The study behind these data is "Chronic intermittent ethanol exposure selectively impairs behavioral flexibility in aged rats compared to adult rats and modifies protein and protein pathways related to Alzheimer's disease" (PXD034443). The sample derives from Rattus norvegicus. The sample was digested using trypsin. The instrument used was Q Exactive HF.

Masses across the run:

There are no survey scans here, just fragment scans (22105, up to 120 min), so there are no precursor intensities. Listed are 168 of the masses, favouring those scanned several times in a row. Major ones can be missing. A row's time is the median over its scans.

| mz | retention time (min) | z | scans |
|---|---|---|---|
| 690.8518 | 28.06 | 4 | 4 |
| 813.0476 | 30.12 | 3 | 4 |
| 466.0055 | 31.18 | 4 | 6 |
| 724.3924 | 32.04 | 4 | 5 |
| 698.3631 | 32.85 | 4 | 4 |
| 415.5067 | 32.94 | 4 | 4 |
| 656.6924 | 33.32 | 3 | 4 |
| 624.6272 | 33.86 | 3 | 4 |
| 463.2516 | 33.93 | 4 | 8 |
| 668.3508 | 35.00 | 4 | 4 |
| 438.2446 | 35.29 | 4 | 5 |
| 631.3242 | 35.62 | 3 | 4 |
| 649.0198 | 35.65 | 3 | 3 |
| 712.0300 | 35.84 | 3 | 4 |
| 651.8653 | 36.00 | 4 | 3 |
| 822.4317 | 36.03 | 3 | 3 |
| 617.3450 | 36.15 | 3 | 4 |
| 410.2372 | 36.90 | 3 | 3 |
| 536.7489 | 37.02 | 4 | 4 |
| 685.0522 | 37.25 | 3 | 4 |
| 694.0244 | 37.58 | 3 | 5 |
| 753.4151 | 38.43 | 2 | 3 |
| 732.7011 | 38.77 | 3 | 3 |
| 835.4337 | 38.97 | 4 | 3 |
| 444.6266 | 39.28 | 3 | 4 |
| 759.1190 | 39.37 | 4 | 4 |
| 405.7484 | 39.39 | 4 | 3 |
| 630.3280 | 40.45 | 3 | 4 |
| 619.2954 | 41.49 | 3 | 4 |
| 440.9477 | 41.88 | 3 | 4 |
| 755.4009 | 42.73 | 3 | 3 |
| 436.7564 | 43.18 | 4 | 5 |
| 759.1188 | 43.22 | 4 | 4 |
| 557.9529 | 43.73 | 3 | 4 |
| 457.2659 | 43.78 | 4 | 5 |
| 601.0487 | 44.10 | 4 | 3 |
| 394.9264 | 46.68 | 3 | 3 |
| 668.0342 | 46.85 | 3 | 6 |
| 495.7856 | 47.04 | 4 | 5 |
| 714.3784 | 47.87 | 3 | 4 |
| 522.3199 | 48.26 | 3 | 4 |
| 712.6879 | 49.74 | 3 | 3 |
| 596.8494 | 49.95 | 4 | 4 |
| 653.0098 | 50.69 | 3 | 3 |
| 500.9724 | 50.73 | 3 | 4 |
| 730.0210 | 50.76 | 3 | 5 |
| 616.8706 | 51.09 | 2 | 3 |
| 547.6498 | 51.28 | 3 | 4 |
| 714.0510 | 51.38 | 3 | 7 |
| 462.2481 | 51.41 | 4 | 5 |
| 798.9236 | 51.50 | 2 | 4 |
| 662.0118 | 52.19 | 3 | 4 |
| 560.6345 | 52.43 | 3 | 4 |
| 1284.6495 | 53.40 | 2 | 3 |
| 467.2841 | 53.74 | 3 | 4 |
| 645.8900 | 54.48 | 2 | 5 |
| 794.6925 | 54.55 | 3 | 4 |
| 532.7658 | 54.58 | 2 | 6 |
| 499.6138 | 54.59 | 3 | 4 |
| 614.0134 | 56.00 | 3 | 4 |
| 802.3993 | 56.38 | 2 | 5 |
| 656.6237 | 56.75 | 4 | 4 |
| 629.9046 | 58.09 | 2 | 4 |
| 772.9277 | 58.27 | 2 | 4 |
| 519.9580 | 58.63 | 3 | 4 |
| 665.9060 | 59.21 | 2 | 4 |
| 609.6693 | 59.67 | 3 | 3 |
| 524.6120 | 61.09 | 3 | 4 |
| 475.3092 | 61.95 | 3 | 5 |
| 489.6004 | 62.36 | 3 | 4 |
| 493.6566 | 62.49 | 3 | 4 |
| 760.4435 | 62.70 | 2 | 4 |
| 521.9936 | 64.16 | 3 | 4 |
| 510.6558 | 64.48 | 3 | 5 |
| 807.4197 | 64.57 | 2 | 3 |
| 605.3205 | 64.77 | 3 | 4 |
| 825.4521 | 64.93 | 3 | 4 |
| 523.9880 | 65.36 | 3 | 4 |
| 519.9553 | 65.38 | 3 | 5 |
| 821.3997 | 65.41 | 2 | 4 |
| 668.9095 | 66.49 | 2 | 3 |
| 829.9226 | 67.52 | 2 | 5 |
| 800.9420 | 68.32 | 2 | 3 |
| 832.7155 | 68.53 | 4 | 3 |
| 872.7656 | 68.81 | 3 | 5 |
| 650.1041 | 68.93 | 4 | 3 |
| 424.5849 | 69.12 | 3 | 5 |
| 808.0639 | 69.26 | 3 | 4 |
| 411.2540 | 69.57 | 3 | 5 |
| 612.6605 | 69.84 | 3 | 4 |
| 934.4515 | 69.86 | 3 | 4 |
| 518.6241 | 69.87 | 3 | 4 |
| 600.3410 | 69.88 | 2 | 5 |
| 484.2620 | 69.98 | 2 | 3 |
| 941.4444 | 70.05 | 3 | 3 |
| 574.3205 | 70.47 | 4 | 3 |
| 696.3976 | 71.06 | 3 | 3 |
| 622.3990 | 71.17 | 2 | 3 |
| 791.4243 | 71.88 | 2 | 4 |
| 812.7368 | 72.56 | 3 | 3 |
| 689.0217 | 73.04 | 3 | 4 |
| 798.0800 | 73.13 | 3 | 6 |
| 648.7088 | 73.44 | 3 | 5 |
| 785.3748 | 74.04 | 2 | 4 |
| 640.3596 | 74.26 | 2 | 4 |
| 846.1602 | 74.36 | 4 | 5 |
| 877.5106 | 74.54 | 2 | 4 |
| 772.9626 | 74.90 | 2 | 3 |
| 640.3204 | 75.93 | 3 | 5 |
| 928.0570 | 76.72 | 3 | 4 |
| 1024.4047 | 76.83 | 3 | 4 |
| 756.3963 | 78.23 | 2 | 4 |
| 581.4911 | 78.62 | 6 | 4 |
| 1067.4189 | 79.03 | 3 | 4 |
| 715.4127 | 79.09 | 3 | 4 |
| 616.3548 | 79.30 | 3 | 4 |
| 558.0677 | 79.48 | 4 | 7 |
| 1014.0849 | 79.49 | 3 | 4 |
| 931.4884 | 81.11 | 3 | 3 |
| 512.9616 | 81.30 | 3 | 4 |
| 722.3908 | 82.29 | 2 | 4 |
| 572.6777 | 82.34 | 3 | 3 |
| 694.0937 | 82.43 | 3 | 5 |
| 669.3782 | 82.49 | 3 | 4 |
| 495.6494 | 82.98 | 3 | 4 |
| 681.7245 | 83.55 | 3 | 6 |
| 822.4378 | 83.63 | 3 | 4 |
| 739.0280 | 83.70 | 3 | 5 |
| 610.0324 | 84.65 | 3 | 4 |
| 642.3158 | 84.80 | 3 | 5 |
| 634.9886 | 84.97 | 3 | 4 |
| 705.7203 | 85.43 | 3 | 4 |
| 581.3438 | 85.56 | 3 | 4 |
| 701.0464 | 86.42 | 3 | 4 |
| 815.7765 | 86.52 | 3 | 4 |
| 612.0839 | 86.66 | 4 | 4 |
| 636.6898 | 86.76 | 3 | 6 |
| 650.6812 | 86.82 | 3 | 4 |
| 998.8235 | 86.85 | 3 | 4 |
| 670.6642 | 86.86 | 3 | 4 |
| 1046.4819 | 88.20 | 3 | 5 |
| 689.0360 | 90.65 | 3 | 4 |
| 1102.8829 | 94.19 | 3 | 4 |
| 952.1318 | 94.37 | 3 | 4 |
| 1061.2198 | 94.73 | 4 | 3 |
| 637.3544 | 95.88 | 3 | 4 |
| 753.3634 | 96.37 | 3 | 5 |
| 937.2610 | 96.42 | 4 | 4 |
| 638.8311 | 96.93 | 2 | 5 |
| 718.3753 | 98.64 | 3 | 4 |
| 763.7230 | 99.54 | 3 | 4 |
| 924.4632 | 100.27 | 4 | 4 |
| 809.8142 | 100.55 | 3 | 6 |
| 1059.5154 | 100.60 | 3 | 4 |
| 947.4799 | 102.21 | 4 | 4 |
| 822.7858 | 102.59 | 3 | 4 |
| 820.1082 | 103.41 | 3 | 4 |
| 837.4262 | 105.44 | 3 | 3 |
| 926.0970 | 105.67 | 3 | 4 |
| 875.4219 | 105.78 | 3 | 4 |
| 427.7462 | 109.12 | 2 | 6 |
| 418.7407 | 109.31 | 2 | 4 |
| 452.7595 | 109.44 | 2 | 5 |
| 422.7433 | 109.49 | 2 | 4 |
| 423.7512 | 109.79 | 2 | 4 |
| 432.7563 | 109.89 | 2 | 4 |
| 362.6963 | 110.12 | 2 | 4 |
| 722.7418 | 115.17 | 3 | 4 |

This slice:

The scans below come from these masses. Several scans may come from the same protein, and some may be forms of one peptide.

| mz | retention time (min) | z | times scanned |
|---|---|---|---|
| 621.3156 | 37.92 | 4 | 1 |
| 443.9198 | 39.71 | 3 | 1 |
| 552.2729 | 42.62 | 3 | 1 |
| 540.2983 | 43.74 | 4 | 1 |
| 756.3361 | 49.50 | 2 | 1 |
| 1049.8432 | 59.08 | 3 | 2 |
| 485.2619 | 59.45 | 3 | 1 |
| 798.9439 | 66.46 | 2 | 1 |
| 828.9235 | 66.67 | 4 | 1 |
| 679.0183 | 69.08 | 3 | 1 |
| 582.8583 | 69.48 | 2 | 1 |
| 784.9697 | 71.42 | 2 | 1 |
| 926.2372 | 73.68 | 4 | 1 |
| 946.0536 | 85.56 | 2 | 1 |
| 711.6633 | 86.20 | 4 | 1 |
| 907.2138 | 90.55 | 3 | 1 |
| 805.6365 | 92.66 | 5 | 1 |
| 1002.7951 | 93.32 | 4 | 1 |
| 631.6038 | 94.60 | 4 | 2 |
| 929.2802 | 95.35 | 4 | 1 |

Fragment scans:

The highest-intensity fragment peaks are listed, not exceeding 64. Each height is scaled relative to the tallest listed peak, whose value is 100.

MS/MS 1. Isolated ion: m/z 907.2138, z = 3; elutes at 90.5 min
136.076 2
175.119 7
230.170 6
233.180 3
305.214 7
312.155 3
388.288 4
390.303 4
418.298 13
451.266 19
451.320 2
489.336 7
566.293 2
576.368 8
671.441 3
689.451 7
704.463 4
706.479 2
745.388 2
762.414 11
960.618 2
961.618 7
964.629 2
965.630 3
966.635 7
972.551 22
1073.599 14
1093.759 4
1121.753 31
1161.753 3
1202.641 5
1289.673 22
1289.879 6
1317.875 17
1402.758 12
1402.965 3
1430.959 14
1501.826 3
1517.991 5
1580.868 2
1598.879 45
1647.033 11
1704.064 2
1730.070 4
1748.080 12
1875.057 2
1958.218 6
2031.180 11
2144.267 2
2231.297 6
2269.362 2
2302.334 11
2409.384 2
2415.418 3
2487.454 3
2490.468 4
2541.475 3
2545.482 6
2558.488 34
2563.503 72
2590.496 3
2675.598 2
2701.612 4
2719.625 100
Fragment ions: y1 +R 175.119, y3 +LY 451.266, y4 +D 566.293, y6 +PV 762.414, y8 +PL 972.551, y9 +T 1073.599, y10 +E 1202.641, y11 +S 1289.673, y12 +I 1402.758, y13 +V 1501.826, y14 +P 1598.879, y15 +K(+304.21) 2031.180, y16 +I 2144.267, y17 +S 2231.297, y18 +A 2302.334, b1 +(+304.21)-I 418.298, b2 +A 489.336, b3 +S 576.368, b4 +I 689.451, b5 +K(+304.21) 1121.753, b7 +PV 1317.875, b8 +I 1430.959, b9 +S 1517.991, b10 +E 1647.033, b11 +T 1748.080, b13 +PL 1958.218, b16 +PVD 2269.362, y6-NH3 745.388, y14-H2O 1580.868, b4-H2O 671.441, b11-H2O 1730.070, a1 390.303, a5 1093.759, a7 1289.879, a8 1402.965, parent 2719.625, int(PVD) 312.155, int(ASIK(+304.21)) 704.463, Y immonium 136.076, whole tag 305.214
Best candidate: (+304.21)-IASIK(+304.21)PVISETPLPVDLYR [0.99]
From: Teneurin-2 (Tenm2, Q9R1K2)

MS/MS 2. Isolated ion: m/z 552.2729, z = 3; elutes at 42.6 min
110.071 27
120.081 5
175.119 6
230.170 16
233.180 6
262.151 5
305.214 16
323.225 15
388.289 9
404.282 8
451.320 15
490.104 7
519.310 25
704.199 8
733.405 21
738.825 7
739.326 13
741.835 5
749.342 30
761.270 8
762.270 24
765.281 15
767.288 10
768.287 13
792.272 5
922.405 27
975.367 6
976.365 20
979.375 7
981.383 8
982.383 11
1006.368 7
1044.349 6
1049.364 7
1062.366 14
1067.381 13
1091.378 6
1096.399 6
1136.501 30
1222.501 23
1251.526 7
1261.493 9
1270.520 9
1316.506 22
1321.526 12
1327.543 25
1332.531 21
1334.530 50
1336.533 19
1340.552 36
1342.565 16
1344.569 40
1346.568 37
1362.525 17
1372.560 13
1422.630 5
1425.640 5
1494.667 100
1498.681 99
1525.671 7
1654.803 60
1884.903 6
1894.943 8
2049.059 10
Fragment ions: y1 +K(+304.21) 451.320, y4 +C(+57.02)C(+57.02)E(+21.98) 922.405, y6 +VD 1136.501, y7 +D 1251.526, b1 +(+304.21)-V 404.282, b2 +D 519.310, b4 +VD 733.405, parent 1654.803, whole tag 305.214
Best candidate: (+304.21)-VDVDC(+57.02)C(+57.02)EK(+304.21) and a sodium ion in place of a proton (+21.982 Da), position not fixed by the fragments [0.40]
From: Lymphocyte antigen 6H (Ly6h, F1LNW6), if the peptide is right

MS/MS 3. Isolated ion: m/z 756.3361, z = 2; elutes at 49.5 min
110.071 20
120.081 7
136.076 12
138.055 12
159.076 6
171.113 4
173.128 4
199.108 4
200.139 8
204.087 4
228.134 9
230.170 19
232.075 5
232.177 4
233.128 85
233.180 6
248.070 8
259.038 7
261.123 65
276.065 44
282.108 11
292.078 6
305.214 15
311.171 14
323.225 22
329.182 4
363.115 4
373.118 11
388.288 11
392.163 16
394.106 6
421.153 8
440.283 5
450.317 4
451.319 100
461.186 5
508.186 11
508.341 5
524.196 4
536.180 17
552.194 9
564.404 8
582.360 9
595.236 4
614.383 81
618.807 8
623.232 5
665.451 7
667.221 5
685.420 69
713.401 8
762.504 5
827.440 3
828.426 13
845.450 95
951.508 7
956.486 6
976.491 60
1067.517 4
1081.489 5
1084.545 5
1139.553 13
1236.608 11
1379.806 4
Fragment ions: y1 +K(+304.21) 451.319, y2 +Y 614.383, y3 +A 685.420, y4 +C(+57.02) 845.450, y5 +M 976.491, y6 +Y 1139.553, y7 +P 1236.608, y7(2+) 618.807, b2 +DC(+57.02) 276.065, b3 +P 373.118, b4 +Y 536.180, b5 +M 667.221, y4-H2O 827.440, y4-NH3 828.426, a2 248.070, a4 508.186, int(C(+57.02)A) 232.075, int(PY-CO) 233.128, int(PY) 261.123, int(MC(+57.02)) 292.078, int(MC(+57.02)A) 363.115, int(PYM) 392.163, int(C(+57.02)PY) 421.153, int(C(+57.02)PYM) 552.194, int(PYMC(+57.02)A) 623.232, Y immonium 136.076, whole tag 305.214
Best candidate: DC(+57.02)PYMC(+57.02)AYK(+304.21) [0.99]
From: Phosphatidylinositol transfer protein alpha isoform (Pitpna, P16446)

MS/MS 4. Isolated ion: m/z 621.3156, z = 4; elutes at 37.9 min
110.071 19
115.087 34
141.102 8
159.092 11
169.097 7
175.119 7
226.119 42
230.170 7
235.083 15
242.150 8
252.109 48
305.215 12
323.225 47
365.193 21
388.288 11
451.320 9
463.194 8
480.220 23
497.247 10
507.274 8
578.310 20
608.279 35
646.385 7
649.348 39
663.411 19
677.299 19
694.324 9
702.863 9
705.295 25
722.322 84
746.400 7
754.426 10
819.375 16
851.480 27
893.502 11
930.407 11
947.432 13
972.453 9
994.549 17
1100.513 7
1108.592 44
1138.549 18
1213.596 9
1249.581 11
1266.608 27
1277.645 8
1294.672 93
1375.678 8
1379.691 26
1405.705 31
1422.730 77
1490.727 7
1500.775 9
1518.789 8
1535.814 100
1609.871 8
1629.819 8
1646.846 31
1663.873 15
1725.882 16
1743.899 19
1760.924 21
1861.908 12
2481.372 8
Fragment ions: none
Best candidate: no confident match

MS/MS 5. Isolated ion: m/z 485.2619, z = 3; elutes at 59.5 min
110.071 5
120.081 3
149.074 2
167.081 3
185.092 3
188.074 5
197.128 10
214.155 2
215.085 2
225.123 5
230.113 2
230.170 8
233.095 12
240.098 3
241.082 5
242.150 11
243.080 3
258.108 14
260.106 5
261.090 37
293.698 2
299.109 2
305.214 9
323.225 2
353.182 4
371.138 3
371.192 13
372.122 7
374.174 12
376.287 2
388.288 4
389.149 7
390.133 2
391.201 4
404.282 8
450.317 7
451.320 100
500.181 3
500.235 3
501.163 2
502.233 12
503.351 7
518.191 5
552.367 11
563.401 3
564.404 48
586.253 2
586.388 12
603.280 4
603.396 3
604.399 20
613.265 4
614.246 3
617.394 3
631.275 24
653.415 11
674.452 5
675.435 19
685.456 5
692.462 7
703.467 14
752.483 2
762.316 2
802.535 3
Fragment ions: y1 +K(+304.21) 451.320, y2 +L 564.404, y3 +Q 692.462, b2 +ME 261.090, b3 +I 374.174, b4 +Q 502.233, b5 +E 631.275, b6 +M 762.316, y3-H2O 674.452, y3-NH3 675.435, b2-H2O 243.080, b5-H2O 613.265, b5-NH3 614.246, a2 233.095, a5 603.280, int(IQ-CO) 214.155, int(QE-CO) 230.113, int(QE-H2O) 240.098, int(IQ) 242.150, int(QE) 258.108, int(MQ) 260.106, int(EIQ-H2O) 353.182, int(QEM-H2O) 371.138, int(EIQ) 371.192, int(QEM) 389.149, int(EIQE) 500.235, whole tag 305.214
Best candidate: MEIQEMQLK(+304.21) [0.65] / MELQEMQLK(+304.21) [0.35]
Leucine and isoleucine cannot be told apart here.
From: Tropomyosin alpha-4 chain (Tpm4, P09495) (or a close relative)

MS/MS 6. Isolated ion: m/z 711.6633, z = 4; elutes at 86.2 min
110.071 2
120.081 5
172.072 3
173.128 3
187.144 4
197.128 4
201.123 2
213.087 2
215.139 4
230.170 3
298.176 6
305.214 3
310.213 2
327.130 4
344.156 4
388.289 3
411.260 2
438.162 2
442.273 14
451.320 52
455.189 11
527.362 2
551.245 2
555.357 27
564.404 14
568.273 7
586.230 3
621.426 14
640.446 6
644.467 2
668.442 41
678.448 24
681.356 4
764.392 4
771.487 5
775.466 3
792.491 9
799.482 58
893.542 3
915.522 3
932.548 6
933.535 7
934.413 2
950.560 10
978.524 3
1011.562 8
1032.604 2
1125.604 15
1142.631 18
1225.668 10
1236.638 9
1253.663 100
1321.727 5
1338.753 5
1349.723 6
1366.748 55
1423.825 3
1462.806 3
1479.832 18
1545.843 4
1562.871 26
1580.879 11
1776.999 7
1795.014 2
Fragment ions: y1 +K(+304.21) 451.320, y2 +L 564.404, y3 +G 621.426, y4 +G 678.448, y5 +N 792.491, y6 +T 893.542, y7 +G 950.560, b1 +(+304.21)-H 442.273, b2 +L 555.357, b3 +L 668.442, b4 +M 799.482, b6 +PD 1011.562, b7 +N 1125.604, b8 +Q 1253.663, b9 +I 1366.748, b10 +I 1479.832, b11 +T 1580.879, b13 +LT 1795.014, y5-NH3 775.466, y7-H2O 932.548, y7-NH3 933.535, y8-NH3 1032.604, b8-NH3 1236.638, b9-NH3 1349.723, b10-NH3 1462.806, b11-H2O 1562.871, b13-H2O 1776.999, a2 527.362, a3 640.446, a4 771.487, a8 1225.668, a9 1338.753, int(NG) 172.072, int(TV-CO) 173.128, int(IT-CO) 187.144, int(IT-H2O) 197.128, int(TV) 201.123, int(PD) 213.087, int(IT) 215.139, int(PDN) 327.130, int(PDNQ) 455.189, int(PDNQI) 568.273, int(PDNQII) 681.356, H immonium 110.071, whole tag 305.214
Best candidate: (+304.21)-HLLMPDNQIITLTVGTNGGLK(+304.21) [0.99]
From: Teneurin-2 (Tenm2, Q9R1K2)

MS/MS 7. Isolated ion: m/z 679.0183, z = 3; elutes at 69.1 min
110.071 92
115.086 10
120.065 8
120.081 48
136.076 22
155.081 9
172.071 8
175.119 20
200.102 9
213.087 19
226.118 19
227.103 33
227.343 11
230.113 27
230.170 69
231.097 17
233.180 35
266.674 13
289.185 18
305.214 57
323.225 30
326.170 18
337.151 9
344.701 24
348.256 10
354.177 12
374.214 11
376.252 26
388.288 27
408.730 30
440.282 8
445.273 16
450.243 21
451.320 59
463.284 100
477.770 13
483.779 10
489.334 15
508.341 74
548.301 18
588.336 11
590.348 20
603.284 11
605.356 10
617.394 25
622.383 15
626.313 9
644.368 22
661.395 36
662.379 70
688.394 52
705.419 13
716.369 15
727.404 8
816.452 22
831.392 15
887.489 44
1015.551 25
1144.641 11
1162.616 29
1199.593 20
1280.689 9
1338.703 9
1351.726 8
Fragment ions: y1 +T 120.065, b1 +(+304.21)-A 376.252, b2 +S 463.284, b4 +PQ 688.394, b5 +Q 816.452, b6 +A 887.489, b7 +Q 1015.551, b8 +F 1162.616, y2-H2O 230.113, y2-NH3 231.097, b2-H2O 445.273, a1 348.256, int(PEV) 326.170, int(PQQ) 354.177, F immonium 120.081, whole tag 305.214
Best candidate: (+304.21)-ASPQQAQFPEVGSGVQT [0.99]
From: RCG23920, isoform CRA_b (Pnkd, A6JVT5)

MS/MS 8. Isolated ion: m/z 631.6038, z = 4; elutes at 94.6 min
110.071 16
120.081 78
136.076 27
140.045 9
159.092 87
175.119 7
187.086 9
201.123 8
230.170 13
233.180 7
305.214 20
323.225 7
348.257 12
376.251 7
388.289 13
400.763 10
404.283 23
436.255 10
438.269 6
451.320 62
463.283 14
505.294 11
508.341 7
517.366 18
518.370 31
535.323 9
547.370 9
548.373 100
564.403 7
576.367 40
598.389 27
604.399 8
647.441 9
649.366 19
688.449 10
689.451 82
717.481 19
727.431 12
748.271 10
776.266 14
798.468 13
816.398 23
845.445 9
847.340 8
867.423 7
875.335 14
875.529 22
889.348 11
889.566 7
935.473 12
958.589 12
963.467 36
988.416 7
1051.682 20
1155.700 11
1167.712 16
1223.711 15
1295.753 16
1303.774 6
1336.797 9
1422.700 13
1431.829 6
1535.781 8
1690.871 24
Fragment ions: y1 +K(+304.21) 451.320, y2 +P 548.373, y3 +V 647.441, y9 1422.700, y10 +I 1535.781, b1 +(+304.21)-A 376.251, b2 +S 463.283, b3 +I 576.367, b4 +L 689.451, b5 +W 875.529, a1 348.257, int(SI) 201.123, H immonium 110.071, Y immonium 136.076, W immonium 159.092, whole tag 305.214
Best candidate: (+304.21)-ASILWLIGEYC(+57.02)EHVPK(+304.21) [0.99]
From: AP-3 complex subunit beta (Ap3b2, A6JCF9)

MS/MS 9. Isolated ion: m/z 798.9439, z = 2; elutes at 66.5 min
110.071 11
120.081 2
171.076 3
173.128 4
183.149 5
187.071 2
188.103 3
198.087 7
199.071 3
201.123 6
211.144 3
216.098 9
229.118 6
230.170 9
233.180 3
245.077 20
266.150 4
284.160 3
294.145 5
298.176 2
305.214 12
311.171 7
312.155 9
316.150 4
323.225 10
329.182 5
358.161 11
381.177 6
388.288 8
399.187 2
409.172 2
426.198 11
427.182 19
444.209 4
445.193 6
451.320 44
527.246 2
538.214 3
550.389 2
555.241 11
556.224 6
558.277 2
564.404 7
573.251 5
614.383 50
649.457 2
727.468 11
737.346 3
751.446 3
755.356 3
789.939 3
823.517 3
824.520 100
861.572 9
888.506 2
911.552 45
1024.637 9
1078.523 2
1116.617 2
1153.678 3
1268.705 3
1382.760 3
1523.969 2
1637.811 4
Fragment ions: y1 +K(+304.21) 451.320, y2 +Y 614.383, y3 +I 727.468, y4 +P 824.520, y5 +S 911.552, y6 +L 1024.637, y7 +E 1153.678, y8 +D 1268.705, b2 +QS 216.098, b3 +L 329.182, b4 +D 444.209, b5 +E 573.251, b2-H2O 198.087, b2-NH3 199.071, b3-H2O 311.171, b3-NH3 312.155, b4-H2O 426.198, b4-NH3 427.182, b5-H2O 555.241, b5-NH3 556.224, b7-H2O 755.356, a2 188.103, parent-H2O(2+) 789.939, int(SL-CO) 173.128, int(PI-CO) 183.149, int(SL) 201.123, int(PI) 211.144, int(LD) 229.118, int(DE) 245.077, int(LSP) 298.176, int(SLD) 316.150, int(LDE) 358.161, int(SLDE) 445.193, whole tag 305.214
Best candidate: QSLDELSPIYK(+304.21) [0.99]
From: DIRAS family GTPase 1 (Diras1, D4A304)

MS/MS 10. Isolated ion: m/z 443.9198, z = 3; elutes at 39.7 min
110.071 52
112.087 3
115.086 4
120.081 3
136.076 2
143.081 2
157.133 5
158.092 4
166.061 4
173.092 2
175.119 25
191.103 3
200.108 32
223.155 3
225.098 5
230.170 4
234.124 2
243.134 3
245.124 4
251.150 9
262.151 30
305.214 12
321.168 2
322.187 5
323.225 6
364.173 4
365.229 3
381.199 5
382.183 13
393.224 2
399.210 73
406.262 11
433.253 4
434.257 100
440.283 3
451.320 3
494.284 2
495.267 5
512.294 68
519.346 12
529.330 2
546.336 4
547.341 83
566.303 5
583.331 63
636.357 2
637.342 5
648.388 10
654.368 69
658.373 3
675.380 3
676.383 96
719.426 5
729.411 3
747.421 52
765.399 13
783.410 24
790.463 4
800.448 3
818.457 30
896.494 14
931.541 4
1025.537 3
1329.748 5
Fragment ions: y1 +R 175.119, y2 +S 262.151, y3 +H 399.210, y3(2+) 200.108, y4 +L 512.294, y5 +A 583.331, y6 +A 654.368, y7 +E 783.410, y8 +L 896.494, b1 +(+304.21)-E 434.257, b2 +L 547.341, b3 +E 676.383, b4 +A 747.421, b5 +A 818.457, b6 +L 931.541, y1-NH3 158.092, y2-NH3 245.124, y3-H2O 381.199, y3-NH3 382.183, y3-H2O(2+) 191.103, y4-H2O 494.284, y4-NH3 495.267, y5-NH3 566.303, y6-H2O 636.357, y6-NH3 637.342, y7-H2O 765.399, b2-H2O 529.330, b3-H2O 658.373, b4-H2O 729.411, b5-H2O 800.448, a1 406.262, a2 519.346, a3 648.388, a4 719.426, a5 790.463, parent 1329.748, int(AA-CO) 115.086, int(AA) 143.081, int(LH-CO) 223.155, int(HS) 225.098, int(LE) 243.134, int(LH) 251.150, int(ALH) 322.187, int(AALH) 393.224, H immonium 110.071, R-NH3 immonium 112.087, whole tag 305.214
Best candidate: (+304.21)-ELEAALHSR [0.99]
From: Ankyrin repeat domain 13 family, member D (Predicted) (Ankrd13d, A6HYX0)

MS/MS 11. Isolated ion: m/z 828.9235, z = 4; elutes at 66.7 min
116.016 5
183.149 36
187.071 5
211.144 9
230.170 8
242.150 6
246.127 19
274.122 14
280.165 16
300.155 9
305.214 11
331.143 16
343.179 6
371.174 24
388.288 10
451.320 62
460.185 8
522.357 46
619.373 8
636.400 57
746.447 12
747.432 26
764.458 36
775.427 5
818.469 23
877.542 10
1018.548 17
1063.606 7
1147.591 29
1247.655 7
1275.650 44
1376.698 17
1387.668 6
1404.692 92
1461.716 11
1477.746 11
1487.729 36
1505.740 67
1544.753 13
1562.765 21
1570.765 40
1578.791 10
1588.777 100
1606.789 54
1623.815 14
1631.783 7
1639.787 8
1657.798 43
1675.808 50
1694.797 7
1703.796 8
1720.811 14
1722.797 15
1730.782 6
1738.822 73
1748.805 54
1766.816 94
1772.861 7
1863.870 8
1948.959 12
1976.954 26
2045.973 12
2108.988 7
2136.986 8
Fragment ions: y1 +K(+304.21) 451.320, y2 +A 522.357, y3 +N 636.400, y4 +Q 764.458, y5 +I 877.542, y7 +GE 1063.606, b4 818.469, b6 +AE 1018.548, b7 +E 1147.591, b8 +Q 1275.650, b9 +E 1404.692, b10 +T 1505.740, b11 +T 1606.789, b12 +C(+57.02) 1766.816, b13 +P 1863.870, b14 +I 1976.954, b15 +C(+57.02) 2136.986, y3-NH3 619.373, y4-H2O 746.447, y4-NH3 747.432, b9-NH3 1387.668, b10-H2O 1487.729, b11-H2O 1588.777, b12-H2O 1748.805, a8 1247.655, a9 1376.698, a10 1477.746, a11 1578.791, a12 1738.822, a14 1948.959, a15 2108.988, int(PI-CO) 183.149, int(DA) 187.071, int(PI) 211.144, int(IQ) 242.150, int(IC(+57.02)-CO) 246.127, int(IC(+57.02)) 274.122, int(LGE) 300.155, int(C(+57.02)LG) 331.143, int(C(+57.02)PI) 371.174, int(TTC(+57.02)P) 460.185, whole tag 305.214
Best candidate: (+304.21)-LREDAEEQETTC(+57.02)PIC(+57.02)LGEIQNAK(+304.21) [0.99]
From: E3 ubiquitin-protein ligase (Dtx3, A0A0G2JYQ5)

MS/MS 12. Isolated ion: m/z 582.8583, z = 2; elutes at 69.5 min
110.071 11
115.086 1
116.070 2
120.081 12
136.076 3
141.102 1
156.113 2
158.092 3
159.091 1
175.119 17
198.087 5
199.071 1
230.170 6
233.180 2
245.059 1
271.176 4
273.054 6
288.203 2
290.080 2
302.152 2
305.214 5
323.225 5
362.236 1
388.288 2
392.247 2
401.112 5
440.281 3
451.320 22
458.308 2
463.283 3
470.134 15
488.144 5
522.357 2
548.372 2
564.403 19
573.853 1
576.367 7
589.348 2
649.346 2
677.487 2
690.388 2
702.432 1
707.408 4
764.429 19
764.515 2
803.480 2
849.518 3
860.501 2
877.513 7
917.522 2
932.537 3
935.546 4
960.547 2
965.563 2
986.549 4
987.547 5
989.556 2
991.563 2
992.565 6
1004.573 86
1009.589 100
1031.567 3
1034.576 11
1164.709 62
Fragment ions: y1 +R 175.119, y2 +L 288.203, y4 +GI 458.308, y5 +M 589.348, y6 +I 702.432, y7 +T 803.480, b1 +(+304.21)-G 362.236, b2 +T 463.283, b3 +I 576.367, b4 +M 707.408, b5 +G 764.429, b6 +I 877.513, y1-NH3 158.092, y2-NH3 271.176, a3 548.372, a6 849.518, parent-H2O(2+) 573.853, parent 1164.709, whole tag 305.214
Best candidate: (+304.21)-GTIMGILR [0.90]
From: Major facilitator superfamily domain containing 10 (Mfsd10, D3ZD83)

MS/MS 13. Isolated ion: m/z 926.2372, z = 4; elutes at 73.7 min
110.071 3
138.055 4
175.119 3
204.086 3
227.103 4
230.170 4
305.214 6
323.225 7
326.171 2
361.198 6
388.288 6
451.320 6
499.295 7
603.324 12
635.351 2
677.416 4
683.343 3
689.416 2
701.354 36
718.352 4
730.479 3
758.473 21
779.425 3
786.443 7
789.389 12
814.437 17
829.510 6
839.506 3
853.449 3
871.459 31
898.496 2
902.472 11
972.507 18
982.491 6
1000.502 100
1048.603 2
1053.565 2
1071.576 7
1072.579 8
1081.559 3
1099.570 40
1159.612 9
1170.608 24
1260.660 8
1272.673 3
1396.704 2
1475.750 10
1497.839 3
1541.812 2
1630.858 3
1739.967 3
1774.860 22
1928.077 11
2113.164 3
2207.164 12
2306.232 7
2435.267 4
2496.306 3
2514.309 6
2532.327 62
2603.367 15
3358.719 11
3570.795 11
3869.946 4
Fragment ions: y1 +R 175.119, y2 +W 361.198, y4 +LE 603.324, y5 +D 718.352, y6 +A 789.389, y7 +I 902.472, y9 +VA 1072.579, y10 +S 1159.612, y11 +T 1260.660, y13 +SQ 1475.750, y16 +PSD 1774.860, y17 +K(+304.21) 2207.164, y18 +V 2306.232, y19 +E 2435.267, y20 +P 2532.327, y21 +A 2603.367, b2 +(+304.21)-GH 499.295, b4 +SD 701.354, b5 +L 814.437, b6 +G 871.459, b7 +E 1000.502, b8 +V 1099.570, b9 +A 1170.608, b11 +PE 1396.704, b13 +VK(+304.21) 1928.077, b26(3+) 1071.576, y20-H2O 2514.309, b4-H2O 683.343, b6-H2O 853.449, b7-H2O 982.491, b8-H2O 1081.559, a5 786.443, a7 972.507, int(PE) 227.103, int(PEV) 326.171, int(PEVK(+304.21)) 758.473, H immonium 110.071, whole tag 305.214
Best candidate: (+304.21)-GHSDLGEVAPEVK(+304.21)PSDSQTSVAIADLEWR [0.98]
From: Up-regulator of cell proliferation (Urgcp, A0A8I6AE57)

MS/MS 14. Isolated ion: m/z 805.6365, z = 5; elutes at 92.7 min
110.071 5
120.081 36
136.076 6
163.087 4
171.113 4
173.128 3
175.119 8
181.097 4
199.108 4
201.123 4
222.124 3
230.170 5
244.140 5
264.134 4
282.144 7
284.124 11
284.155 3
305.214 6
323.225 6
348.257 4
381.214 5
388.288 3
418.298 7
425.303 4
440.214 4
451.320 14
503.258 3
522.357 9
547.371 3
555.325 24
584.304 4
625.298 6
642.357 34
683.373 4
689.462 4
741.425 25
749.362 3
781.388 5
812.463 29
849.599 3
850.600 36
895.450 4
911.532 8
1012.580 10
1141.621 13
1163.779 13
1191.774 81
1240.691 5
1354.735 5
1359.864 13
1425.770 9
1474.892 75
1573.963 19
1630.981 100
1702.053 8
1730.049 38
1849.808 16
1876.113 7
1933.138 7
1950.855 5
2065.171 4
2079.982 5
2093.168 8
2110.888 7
Fragment ions: y1 +R 175.119, y6 749.362, b1 +(+304.21)-L 418.298, b2 +K(+304.21) 850.600, b5 +PPF 1191.774, b7 +PA 1359.864, b8 +D 1474.892, b9 +V 1573.963, b10 +G 1630.981, b11 +V 1730.049, a5 1163.779, a11 1702.053, int(VA) 171.113, int(TV-CO) 173.128, int(PT-H2O) 181.097, int(PT) 199.108, int(TV) 201.123, int(PAD) 284.124, int(PADVG) 440.214, int(PTTVAN) 584.304, int(PPFPAD) 625.298, F immonium 120.081, whole tag 305.214
Best candidate: (+304.21)-LK(+304.21)PPFPADVGVFGC(+57.02)PTTVANVETVAVSP(+15.99)TIC(+57.02)R [0.35]
From: NADH dehydrogenase [ubiquinone] flavoprotein 1, mitochondrial (Ndufv1, A0A8I6ALF5), if the peptide is right

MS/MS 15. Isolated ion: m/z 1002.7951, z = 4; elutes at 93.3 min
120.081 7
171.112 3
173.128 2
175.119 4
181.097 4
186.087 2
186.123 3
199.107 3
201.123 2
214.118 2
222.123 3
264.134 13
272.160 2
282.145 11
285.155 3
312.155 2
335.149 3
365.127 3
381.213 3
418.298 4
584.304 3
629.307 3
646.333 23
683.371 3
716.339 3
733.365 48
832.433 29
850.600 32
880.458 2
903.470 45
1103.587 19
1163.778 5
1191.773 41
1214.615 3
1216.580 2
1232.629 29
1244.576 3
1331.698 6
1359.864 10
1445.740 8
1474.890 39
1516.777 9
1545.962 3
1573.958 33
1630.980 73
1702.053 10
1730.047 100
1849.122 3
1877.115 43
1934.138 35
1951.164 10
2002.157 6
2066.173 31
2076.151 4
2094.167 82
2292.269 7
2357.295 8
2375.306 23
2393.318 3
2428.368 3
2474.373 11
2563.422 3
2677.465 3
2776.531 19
Fragment ions: y1 +R 175.119, y2 +C(+57.02) 335.149, y5 +PTI 646.333, y6 +S 733.365, y7 +V 832.433, y8 +A 903.470, y10 +TV 1103.587, y11 +E 1232.629, y12 +V 1331.698, y13 +N 1445.740, y14 +A 1516.777, b1 +(+304.21)-L 418.298, b2 +K(+304.21) 850.600, b5 +PPF 1191.773, b7 +PA 1359.864, b8 +D 1474.890, b9 +V 1573.958, b10 +G 1630.980, b11 +V 1730.047, b12 +F 1877.115, b13 +G 1934.138, b14 +C(+57.02) 2094.167, b16 +PT 2292.269, b17 +T 2393.318, b19 +VA 2563.422, b20 +N 2677.465, b21 +V 2776.531, y5-NH3 629.307, y6-NH3 716.339, y11-H2O 1214.615, b14-H2O 2076.151, b17-H2O 2375.306, b18-H2O 2474.373, a5 1163.778, a9 1545.962, a11 1702.053, a12 1849.122, a14 2066.173, int(VA) 171.112, int(TV-CO) 173.128, int(PT-H2O) 181.097, int(AN) 186.087, int(NV-CO) 186.123, int(PT) 199.107, int(TV) 201.123, int(NV) 214.118, int(TVA) 272.160, int(VAN) 285.155, int(FGC(+57.02)) 365.127, int(PTTVAN) 584.304, F immonium 120.081
Best candidate: (+304.21)-LK(+304.21)PPFPADVGVFGC(+57.02)PTTVANVETVAVSPTIC(+57.02)R [0.99]
From: NADH dehydrogenase [ubiquinone] flavoprotein 1, mitochondrial (Ndufv1, A0A8I6ALF5)

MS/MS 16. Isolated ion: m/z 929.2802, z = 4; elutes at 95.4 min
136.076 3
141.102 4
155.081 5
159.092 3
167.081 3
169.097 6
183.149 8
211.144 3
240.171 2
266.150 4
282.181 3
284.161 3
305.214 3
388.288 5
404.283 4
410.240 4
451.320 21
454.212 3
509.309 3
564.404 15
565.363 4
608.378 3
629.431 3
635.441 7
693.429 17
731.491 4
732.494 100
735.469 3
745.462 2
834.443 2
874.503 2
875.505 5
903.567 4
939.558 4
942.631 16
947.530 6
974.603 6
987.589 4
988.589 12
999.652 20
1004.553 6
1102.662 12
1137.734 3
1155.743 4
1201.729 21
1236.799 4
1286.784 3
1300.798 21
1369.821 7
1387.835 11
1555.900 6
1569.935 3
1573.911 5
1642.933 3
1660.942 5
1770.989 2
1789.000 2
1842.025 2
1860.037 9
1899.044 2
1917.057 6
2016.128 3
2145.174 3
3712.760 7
Fragment ions: y1 +K(+304.21) 451.320, y2 +I 564.404, y3 +A 635.441, y4 +P 732.494, y6 +PI 942.631, y7 +G 999.652, y9 +GV 1155.743, y10 +M 1286.784, y13 +PSV 1569.935, b3 +M(+15.99)LK(+304.21) 693.429, b5 +PL 903.567, b6 +A 974.603, b7 +Q 1102.662, b8 +V 1201.729, b9 +V 1300.798, b10 +S 1387.835, b11 +W 1573.911, b12 +S 1660.942, b13 +Q 1789.000, b14 +A 1860.037, b15 +G 1917.057, b16 +V 2016.128, b17 +E 2145.174, b3-CH4SO 629.431, b8-CH4SO 1137.734, b9-CH4SO 1236.799, b10-H2O 1369.821, b11-H2O 1555.900, b12-H2O 1642.933, b13-H2O 1770.989, b14-H2O 1842.025, b15-H2O 1899.044, int(PA-CO) 141.102, int(GP) 155.081, int(PA) 169.097, int(PL-CO) 183.149, int(PL) 211.144, int(PSV-H2O) 266.150, int(PLA) 282.181, int(PSV) 284.161, int(PLAQ) 410.240, int(PLAQV) 509.309, int(PLAQVV) 608.378, W immonium 159.092, whole tag 305.214
Best candidate: M(+15.99)LK(+304.21)PLAQVVSWSQAGVEPSVMGVGPIPAIK(+304.21) [0.98]
From: Acetyl-CoA acetyltransferase, cytosolic (Acat2, Q5XI22)

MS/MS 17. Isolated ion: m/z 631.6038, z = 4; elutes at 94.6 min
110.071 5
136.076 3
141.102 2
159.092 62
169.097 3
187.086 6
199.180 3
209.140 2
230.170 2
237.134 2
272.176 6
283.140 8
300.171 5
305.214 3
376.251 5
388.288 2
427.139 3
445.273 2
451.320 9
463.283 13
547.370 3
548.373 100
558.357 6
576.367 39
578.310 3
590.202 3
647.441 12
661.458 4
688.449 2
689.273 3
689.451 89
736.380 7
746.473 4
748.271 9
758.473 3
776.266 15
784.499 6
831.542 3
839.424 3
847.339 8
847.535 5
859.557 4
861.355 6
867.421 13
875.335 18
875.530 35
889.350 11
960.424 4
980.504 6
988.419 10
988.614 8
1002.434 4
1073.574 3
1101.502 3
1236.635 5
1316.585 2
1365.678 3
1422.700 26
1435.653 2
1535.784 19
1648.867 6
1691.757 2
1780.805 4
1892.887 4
Same precursor as scan 8 and at about the same time. Recurring here: that scan's b3, b4, b5, y1, y2, y3, y9 and y10.
Fragment ions: y1 +K(+304.21) 451.320, y2 +P 548.373, y3 +V 647.441, y4 +H 784.499, y6 +C(+57.02)E 1073.574, y7 +Y 1236.635, y8 +E 1365.678, y9 +G 1422.700, y10 +I 1535.784, y11 +L 1648.867, b1 +(+304.21)-A 376.251, b2 +S 463.283, b3 +I 576.367, b4 +L 689.451, b5 +W 875.530, b6 +L 988.614, b2-H2O 445.273, b3-H2O 558.357, a4 661.458, a5 847.535, int(HV-CO) 209.140, int(HV) 237.134, int(LW-CO) 272.176, int(LW) 300.171, int(C(+57.02)EH) 427.139, int(YC(+57.02)EH) 590.202, H immonium 110.071, Y immonium 136.076, W immonium 159.092, whole tag 305.214
Best candidate: (+304.21)-ASILWLIGEYC(+57.02)EHVPK(+304.21) [0.99]
From: AP-3 complex subunit beta (Ap3b2, A6JCF9)

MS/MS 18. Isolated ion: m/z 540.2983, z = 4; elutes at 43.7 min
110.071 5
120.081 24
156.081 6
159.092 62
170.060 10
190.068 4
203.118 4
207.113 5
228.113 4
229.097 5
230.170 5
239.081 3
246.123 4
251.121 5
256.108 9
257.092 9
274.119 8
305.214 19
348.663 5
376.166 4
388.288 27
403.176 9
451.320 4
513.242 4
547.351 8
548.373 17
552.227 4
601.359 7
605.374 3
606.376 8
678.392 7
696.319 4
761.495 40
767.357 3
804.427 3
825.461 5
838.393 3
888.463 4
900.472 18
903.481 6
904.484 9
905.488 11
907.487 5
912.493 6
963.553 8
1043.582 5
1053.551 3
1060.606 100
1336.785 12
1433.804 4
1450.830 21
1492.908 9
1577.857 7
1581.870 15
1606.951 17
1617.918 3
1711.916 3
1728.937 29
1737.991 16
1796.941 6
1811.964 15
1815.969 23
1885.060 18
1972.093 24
Fragment ions: y1 +K(+304.21) 451.320, y2 +P 548.373, y4 +GR 761.495, y6 +SD 963.553, y7 +P 1060.606, y8 +K(+304.21) 1492.908, y9 +N 1606.951, y10 +M 1737.991, y11 +F 1885.060, y12 +S 1972.093, b2 +WS 274.119, b4 +FM 552.227, y7-NH3 1043.582, b2-H2O 256.108, b3-H2O 403.176, a2 246.123, int(PSDGR) 513.242, int(NK(+304.21)) 547.351, int(MNK(+304.21)) 678.392, int(FMNK(+304.21)) 825.461, F immonium 120.081, W immonium 159.092, whole tag 305.214
Best candidate: WSFMNK(+304.21)PSDGRPK(+304.21) [0.99]
From: NADH dehydrogenase [ubiquinone] flavoprotein 1, mitochondrial (Ndufv1, A0A8I6ALF5)

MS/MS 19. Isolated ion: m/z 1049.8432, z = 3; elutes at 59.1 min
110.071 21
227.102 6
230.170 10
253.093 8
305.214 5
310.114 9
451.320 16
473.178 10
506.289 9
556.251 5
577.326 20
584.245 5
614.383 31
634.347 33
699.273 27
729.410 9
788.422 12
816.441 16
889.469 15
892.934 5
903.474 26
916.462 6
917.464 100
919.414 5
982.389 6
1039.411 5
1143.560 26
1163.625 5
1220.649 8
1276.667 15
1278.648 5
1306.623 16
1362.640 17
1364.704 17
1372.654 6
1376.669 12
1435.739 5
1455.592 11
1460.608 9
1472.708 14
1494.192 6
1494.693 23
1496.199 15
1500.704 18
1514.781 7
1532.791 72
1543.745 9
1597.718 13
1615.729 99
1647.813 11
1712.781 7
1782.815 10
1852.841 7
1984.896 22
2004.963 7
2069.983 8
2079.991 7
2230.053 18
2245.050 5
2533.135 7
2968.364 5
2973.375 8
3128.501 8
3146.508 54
Fragment ions: y1 +K(+304.21) 451.320, y2 +Y 614.383, y3 +D 729.410, y4 +S 816.441, y5 +S 903.474, y7 +IF 1163.625, y8 +G 1220.649, y10 +SG 1364.704, y11 +A 1435.739, y12 +P 1532.791, y13 +D 1647.813, y14(2+) +H 892.934, y16 +YG 2004.963, b3 +(+304.21)-GGS 506.289, b4 +A 577.326, b5 +G 634.347, b7 +PG 788.422, b8 +E 917.464, b10 +PE 1143.560, b11 +Y 1306.623, b13 +GH 1500.704, b14 +D 1615.729, b15 +P 1712.781, b19 1984.896, b21 +IF 2245.050, y12-H2O 1514.781, b14-H2O 1597.718, b17-H2O 1852.841, a8 889.469, a13 1472.708, int(EP) 227.102, int(HD) 253.093, int(GHD) 310.114, int(YGHD) 473.178, int(PEYGH) 584.245, int(PEYGHD) 699.273, H immonium 110.071, whole tag 305.214
Best candidate: (+304.21)-GGSAGPGEPEYGHDPASGGIFSSDYK(+304.21) [0.99]
From: AP-3 complex subunit beta (Ap3b2, A6JCF9)

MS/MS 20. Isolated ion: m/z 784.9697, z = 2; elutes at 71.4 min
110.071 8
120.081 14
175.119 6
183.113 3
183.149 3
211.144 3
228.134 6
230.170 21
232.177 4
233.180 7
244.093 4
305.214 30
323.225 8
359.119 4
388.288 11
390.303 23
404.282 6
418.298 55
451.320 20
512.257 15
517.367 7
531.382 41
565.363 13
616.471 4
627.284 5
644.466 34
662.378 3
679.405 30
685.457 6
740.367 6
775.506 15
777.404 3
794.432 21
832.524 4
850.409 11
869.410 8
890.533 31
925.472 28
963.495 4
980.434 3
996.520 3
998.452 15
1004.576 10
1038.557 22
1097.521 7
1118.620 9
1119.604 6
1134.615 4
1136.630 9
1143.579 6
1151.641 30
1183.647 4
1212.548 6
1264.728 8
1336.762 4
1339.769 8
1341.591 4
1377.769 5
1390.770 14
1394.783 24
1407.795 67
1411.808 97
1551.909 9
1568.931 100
Fragment ions: y1 +K(+304.21) 451.320, y2 +N 565.363, y3 +N 679.405, y4 +D 794.432, y5 +M 925.472, y6 +L 1038.557, y7 +L 1151.641, b1 +(+304.21)-I 418.298, b2 +L 531.382, b3 +L 644.466, b4 +M 775.506, b5 +D 890.533, b6 +N 1004.576, b7 +N 1118.620, y3-NH3 662.378, y4-NH3 777.404, y7-NH3 1134.615, a1 390.303, a3 616.471, parent 1568.931, whole tag 305.214
Best candidate: (+304.21)-ILLMDNNK(+304.21) [0.99]
From: Leucine-rich repeat transmembrane neuronal protein 2 (Lrrtm2, D4A7P2)

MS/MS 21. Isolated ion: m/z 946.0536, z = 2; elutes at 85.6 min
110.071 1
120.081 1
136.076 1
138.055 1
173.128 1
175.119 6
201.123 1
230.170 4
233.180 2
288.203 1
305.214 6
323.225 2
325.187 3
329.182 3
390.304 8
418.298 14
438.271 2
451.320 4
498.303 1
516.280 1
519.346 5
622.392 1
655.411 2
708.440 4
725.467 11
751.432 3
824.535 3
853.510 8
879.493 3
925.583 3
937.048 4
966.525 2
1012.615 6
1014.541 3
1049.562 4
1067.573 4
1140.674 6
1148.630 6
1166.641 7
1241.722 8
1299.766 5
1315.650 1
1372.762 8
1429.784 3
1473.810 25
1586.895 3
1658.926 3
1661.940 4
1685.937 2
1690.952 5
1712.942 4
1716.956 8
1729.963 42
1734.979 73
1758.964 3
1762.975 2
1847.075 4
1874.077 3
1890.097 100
Fragment ions: y1 +R 175.119, y2 +I 288.203, y6 725.467, y7 +V 824.535, y8 +T 925.583, y9 +S 1012.615, y10 +Q 1140.674, y11 +T 1241.722, y12 +M 1372.762, y13 +T 1473.810, b1 +(+304.21)-I 418.298, b2 +T 519.346, b4 +MT 751.432, b5 +Q 879.493, b6 +S 966.525, b7 +T 1067.573, b8 +V 1166.641, y4-NH3 498.303, y6-NH3 708.440, b7-H2O 1049.562, b8-H2O 1148.630, a1 390.304, a3 622.392, parent-H2O(2+) 937.048, int(PLN) 325.187, int(PLNL) 438.271, whole tag 305.214
Best candidate: (+304.21)-ITMTQSTVPLNLIR [0.99]
From: Teneurin-2 (Tenm2, Q9R1K2)

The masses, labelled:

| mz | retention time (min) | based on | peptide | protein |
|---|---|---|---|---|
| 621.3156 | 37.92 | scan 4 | unknown | - |
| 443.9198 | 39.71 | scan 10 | (+304.21)-ELEAALHSR | Ankrd13d |
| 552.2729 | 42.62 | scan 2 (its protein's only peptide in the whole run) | (+304.21)-VDVDC(+57.02)C(+57.02)EK(+304.21) with a sodium ion in place of a proton (+21.982 Da) (unlocalised) (only a guess) | Ly6h, if the peptide is right (rests on one peptide) |
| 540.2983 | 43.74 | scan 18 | WSFMNK(+304.21)PSDGRPK(+304.21) | Ndufv1 |
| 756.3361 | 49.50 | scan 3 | DC(+57.02)PYMC(+57.02)AYK(+304.21) | Pitpna |
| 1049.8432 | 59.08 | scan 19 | (+304.21)-GGSAGPGEPEYGHDPASGGIFSSDYK(+304.21) | Ap3b2 |
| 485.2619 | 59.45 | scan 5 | MEIQEMQLK(+304.21) (I or L uncertain) | Tpm4 (or a close relative) |
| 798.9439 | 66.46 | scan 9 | QSLDELSPIYK(+304.21) | Diras1 |
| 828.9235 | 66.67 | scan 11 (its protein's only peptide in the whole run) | (+304.21)-LREDAEEQETTC(+57.02)PIC(+57.02)LGEIQNAK(+304.21) | Dtx3 (rests on one peptide) |
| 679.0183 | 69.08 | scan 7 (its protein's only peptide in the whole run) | (+304.21)-ASPQQAQFPEVGSGVQT | Pnkd (rests on one peptide) |
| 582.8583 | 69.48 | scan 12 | (+304.21)-GTIMGILR | Mfsd10 |
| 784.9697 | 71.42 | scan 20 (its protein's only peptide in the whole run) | (+304.21)-ILLMDNNK(+304.21) | Lrrtm2 (rests on one peptide) |
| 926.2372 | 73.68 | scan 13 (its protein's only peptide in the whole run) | (+304.21)-GHSDLGEVAPEVK(+304.21)PSDSQTSVAIADLEWR | Urgcp (rests on one peptide) |
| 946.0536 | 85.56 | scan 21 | (+304.21)-ITMTQSTVPLNLIR | Tenm2 |
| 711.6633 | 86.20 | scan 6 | (+304.21)-HLLMPDNQIITLTVGTNGGLK(+304.21) | Tenm2 |
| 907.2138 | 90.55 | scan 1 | (+304.21)-IASIK(+304.21)PVISETPLPVDLYR | Tenm2 |
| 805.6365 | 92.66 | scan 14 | (+304.21)-LK(+304.21)PPFPADVGVFGC(+57.02)PTTVANVETVAVSP(+15.99)TIC(+57.02)R (only a guess) | Ndufv1, if the peptide is right |
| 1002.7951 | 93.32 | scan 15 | (+304.21)-LK(+304.21)PPFPADVGVFGC(+57.02)PTTVANVETVAVSPTIC(+57.02)R | Ndufv1 |
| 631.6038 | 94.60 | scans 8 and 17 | (+304.21)-ASILWLIGEYC(+57.02)EHVPK(+304.21) | Ap3b2 |
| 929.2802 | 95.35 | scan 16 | M(+15.99)LK(+304.21)PLAQVVSWSQAGVEPSVMGVGPIPAIK(+304.21) | Acat2 |

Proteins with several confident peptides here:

- Scans 1, 6 and 21: 3 peptides of Teneurin-2 (Tenm2, Q9R1K2). These scans cover residues 1085-1098, 1648-1668 and 2100-2118 of its 2774 residues.
- Scans 8, 17 and 19: 2 peptides of AP-3 complex subunit beta (Ap3b2, A6JCF9). These scans cover residues 12-37 and 478-493 of its 1065 residues.
- Scans 15 and 18: 2 peptides of NADH dehydrogenase [ubiquinone] flavoprotein 1, mitochondrial (Ndufv1, A0A8I6ALF5). These scans cover residues 99-111 and 225-256 of its 464 residues. Scan 14 may belong here too.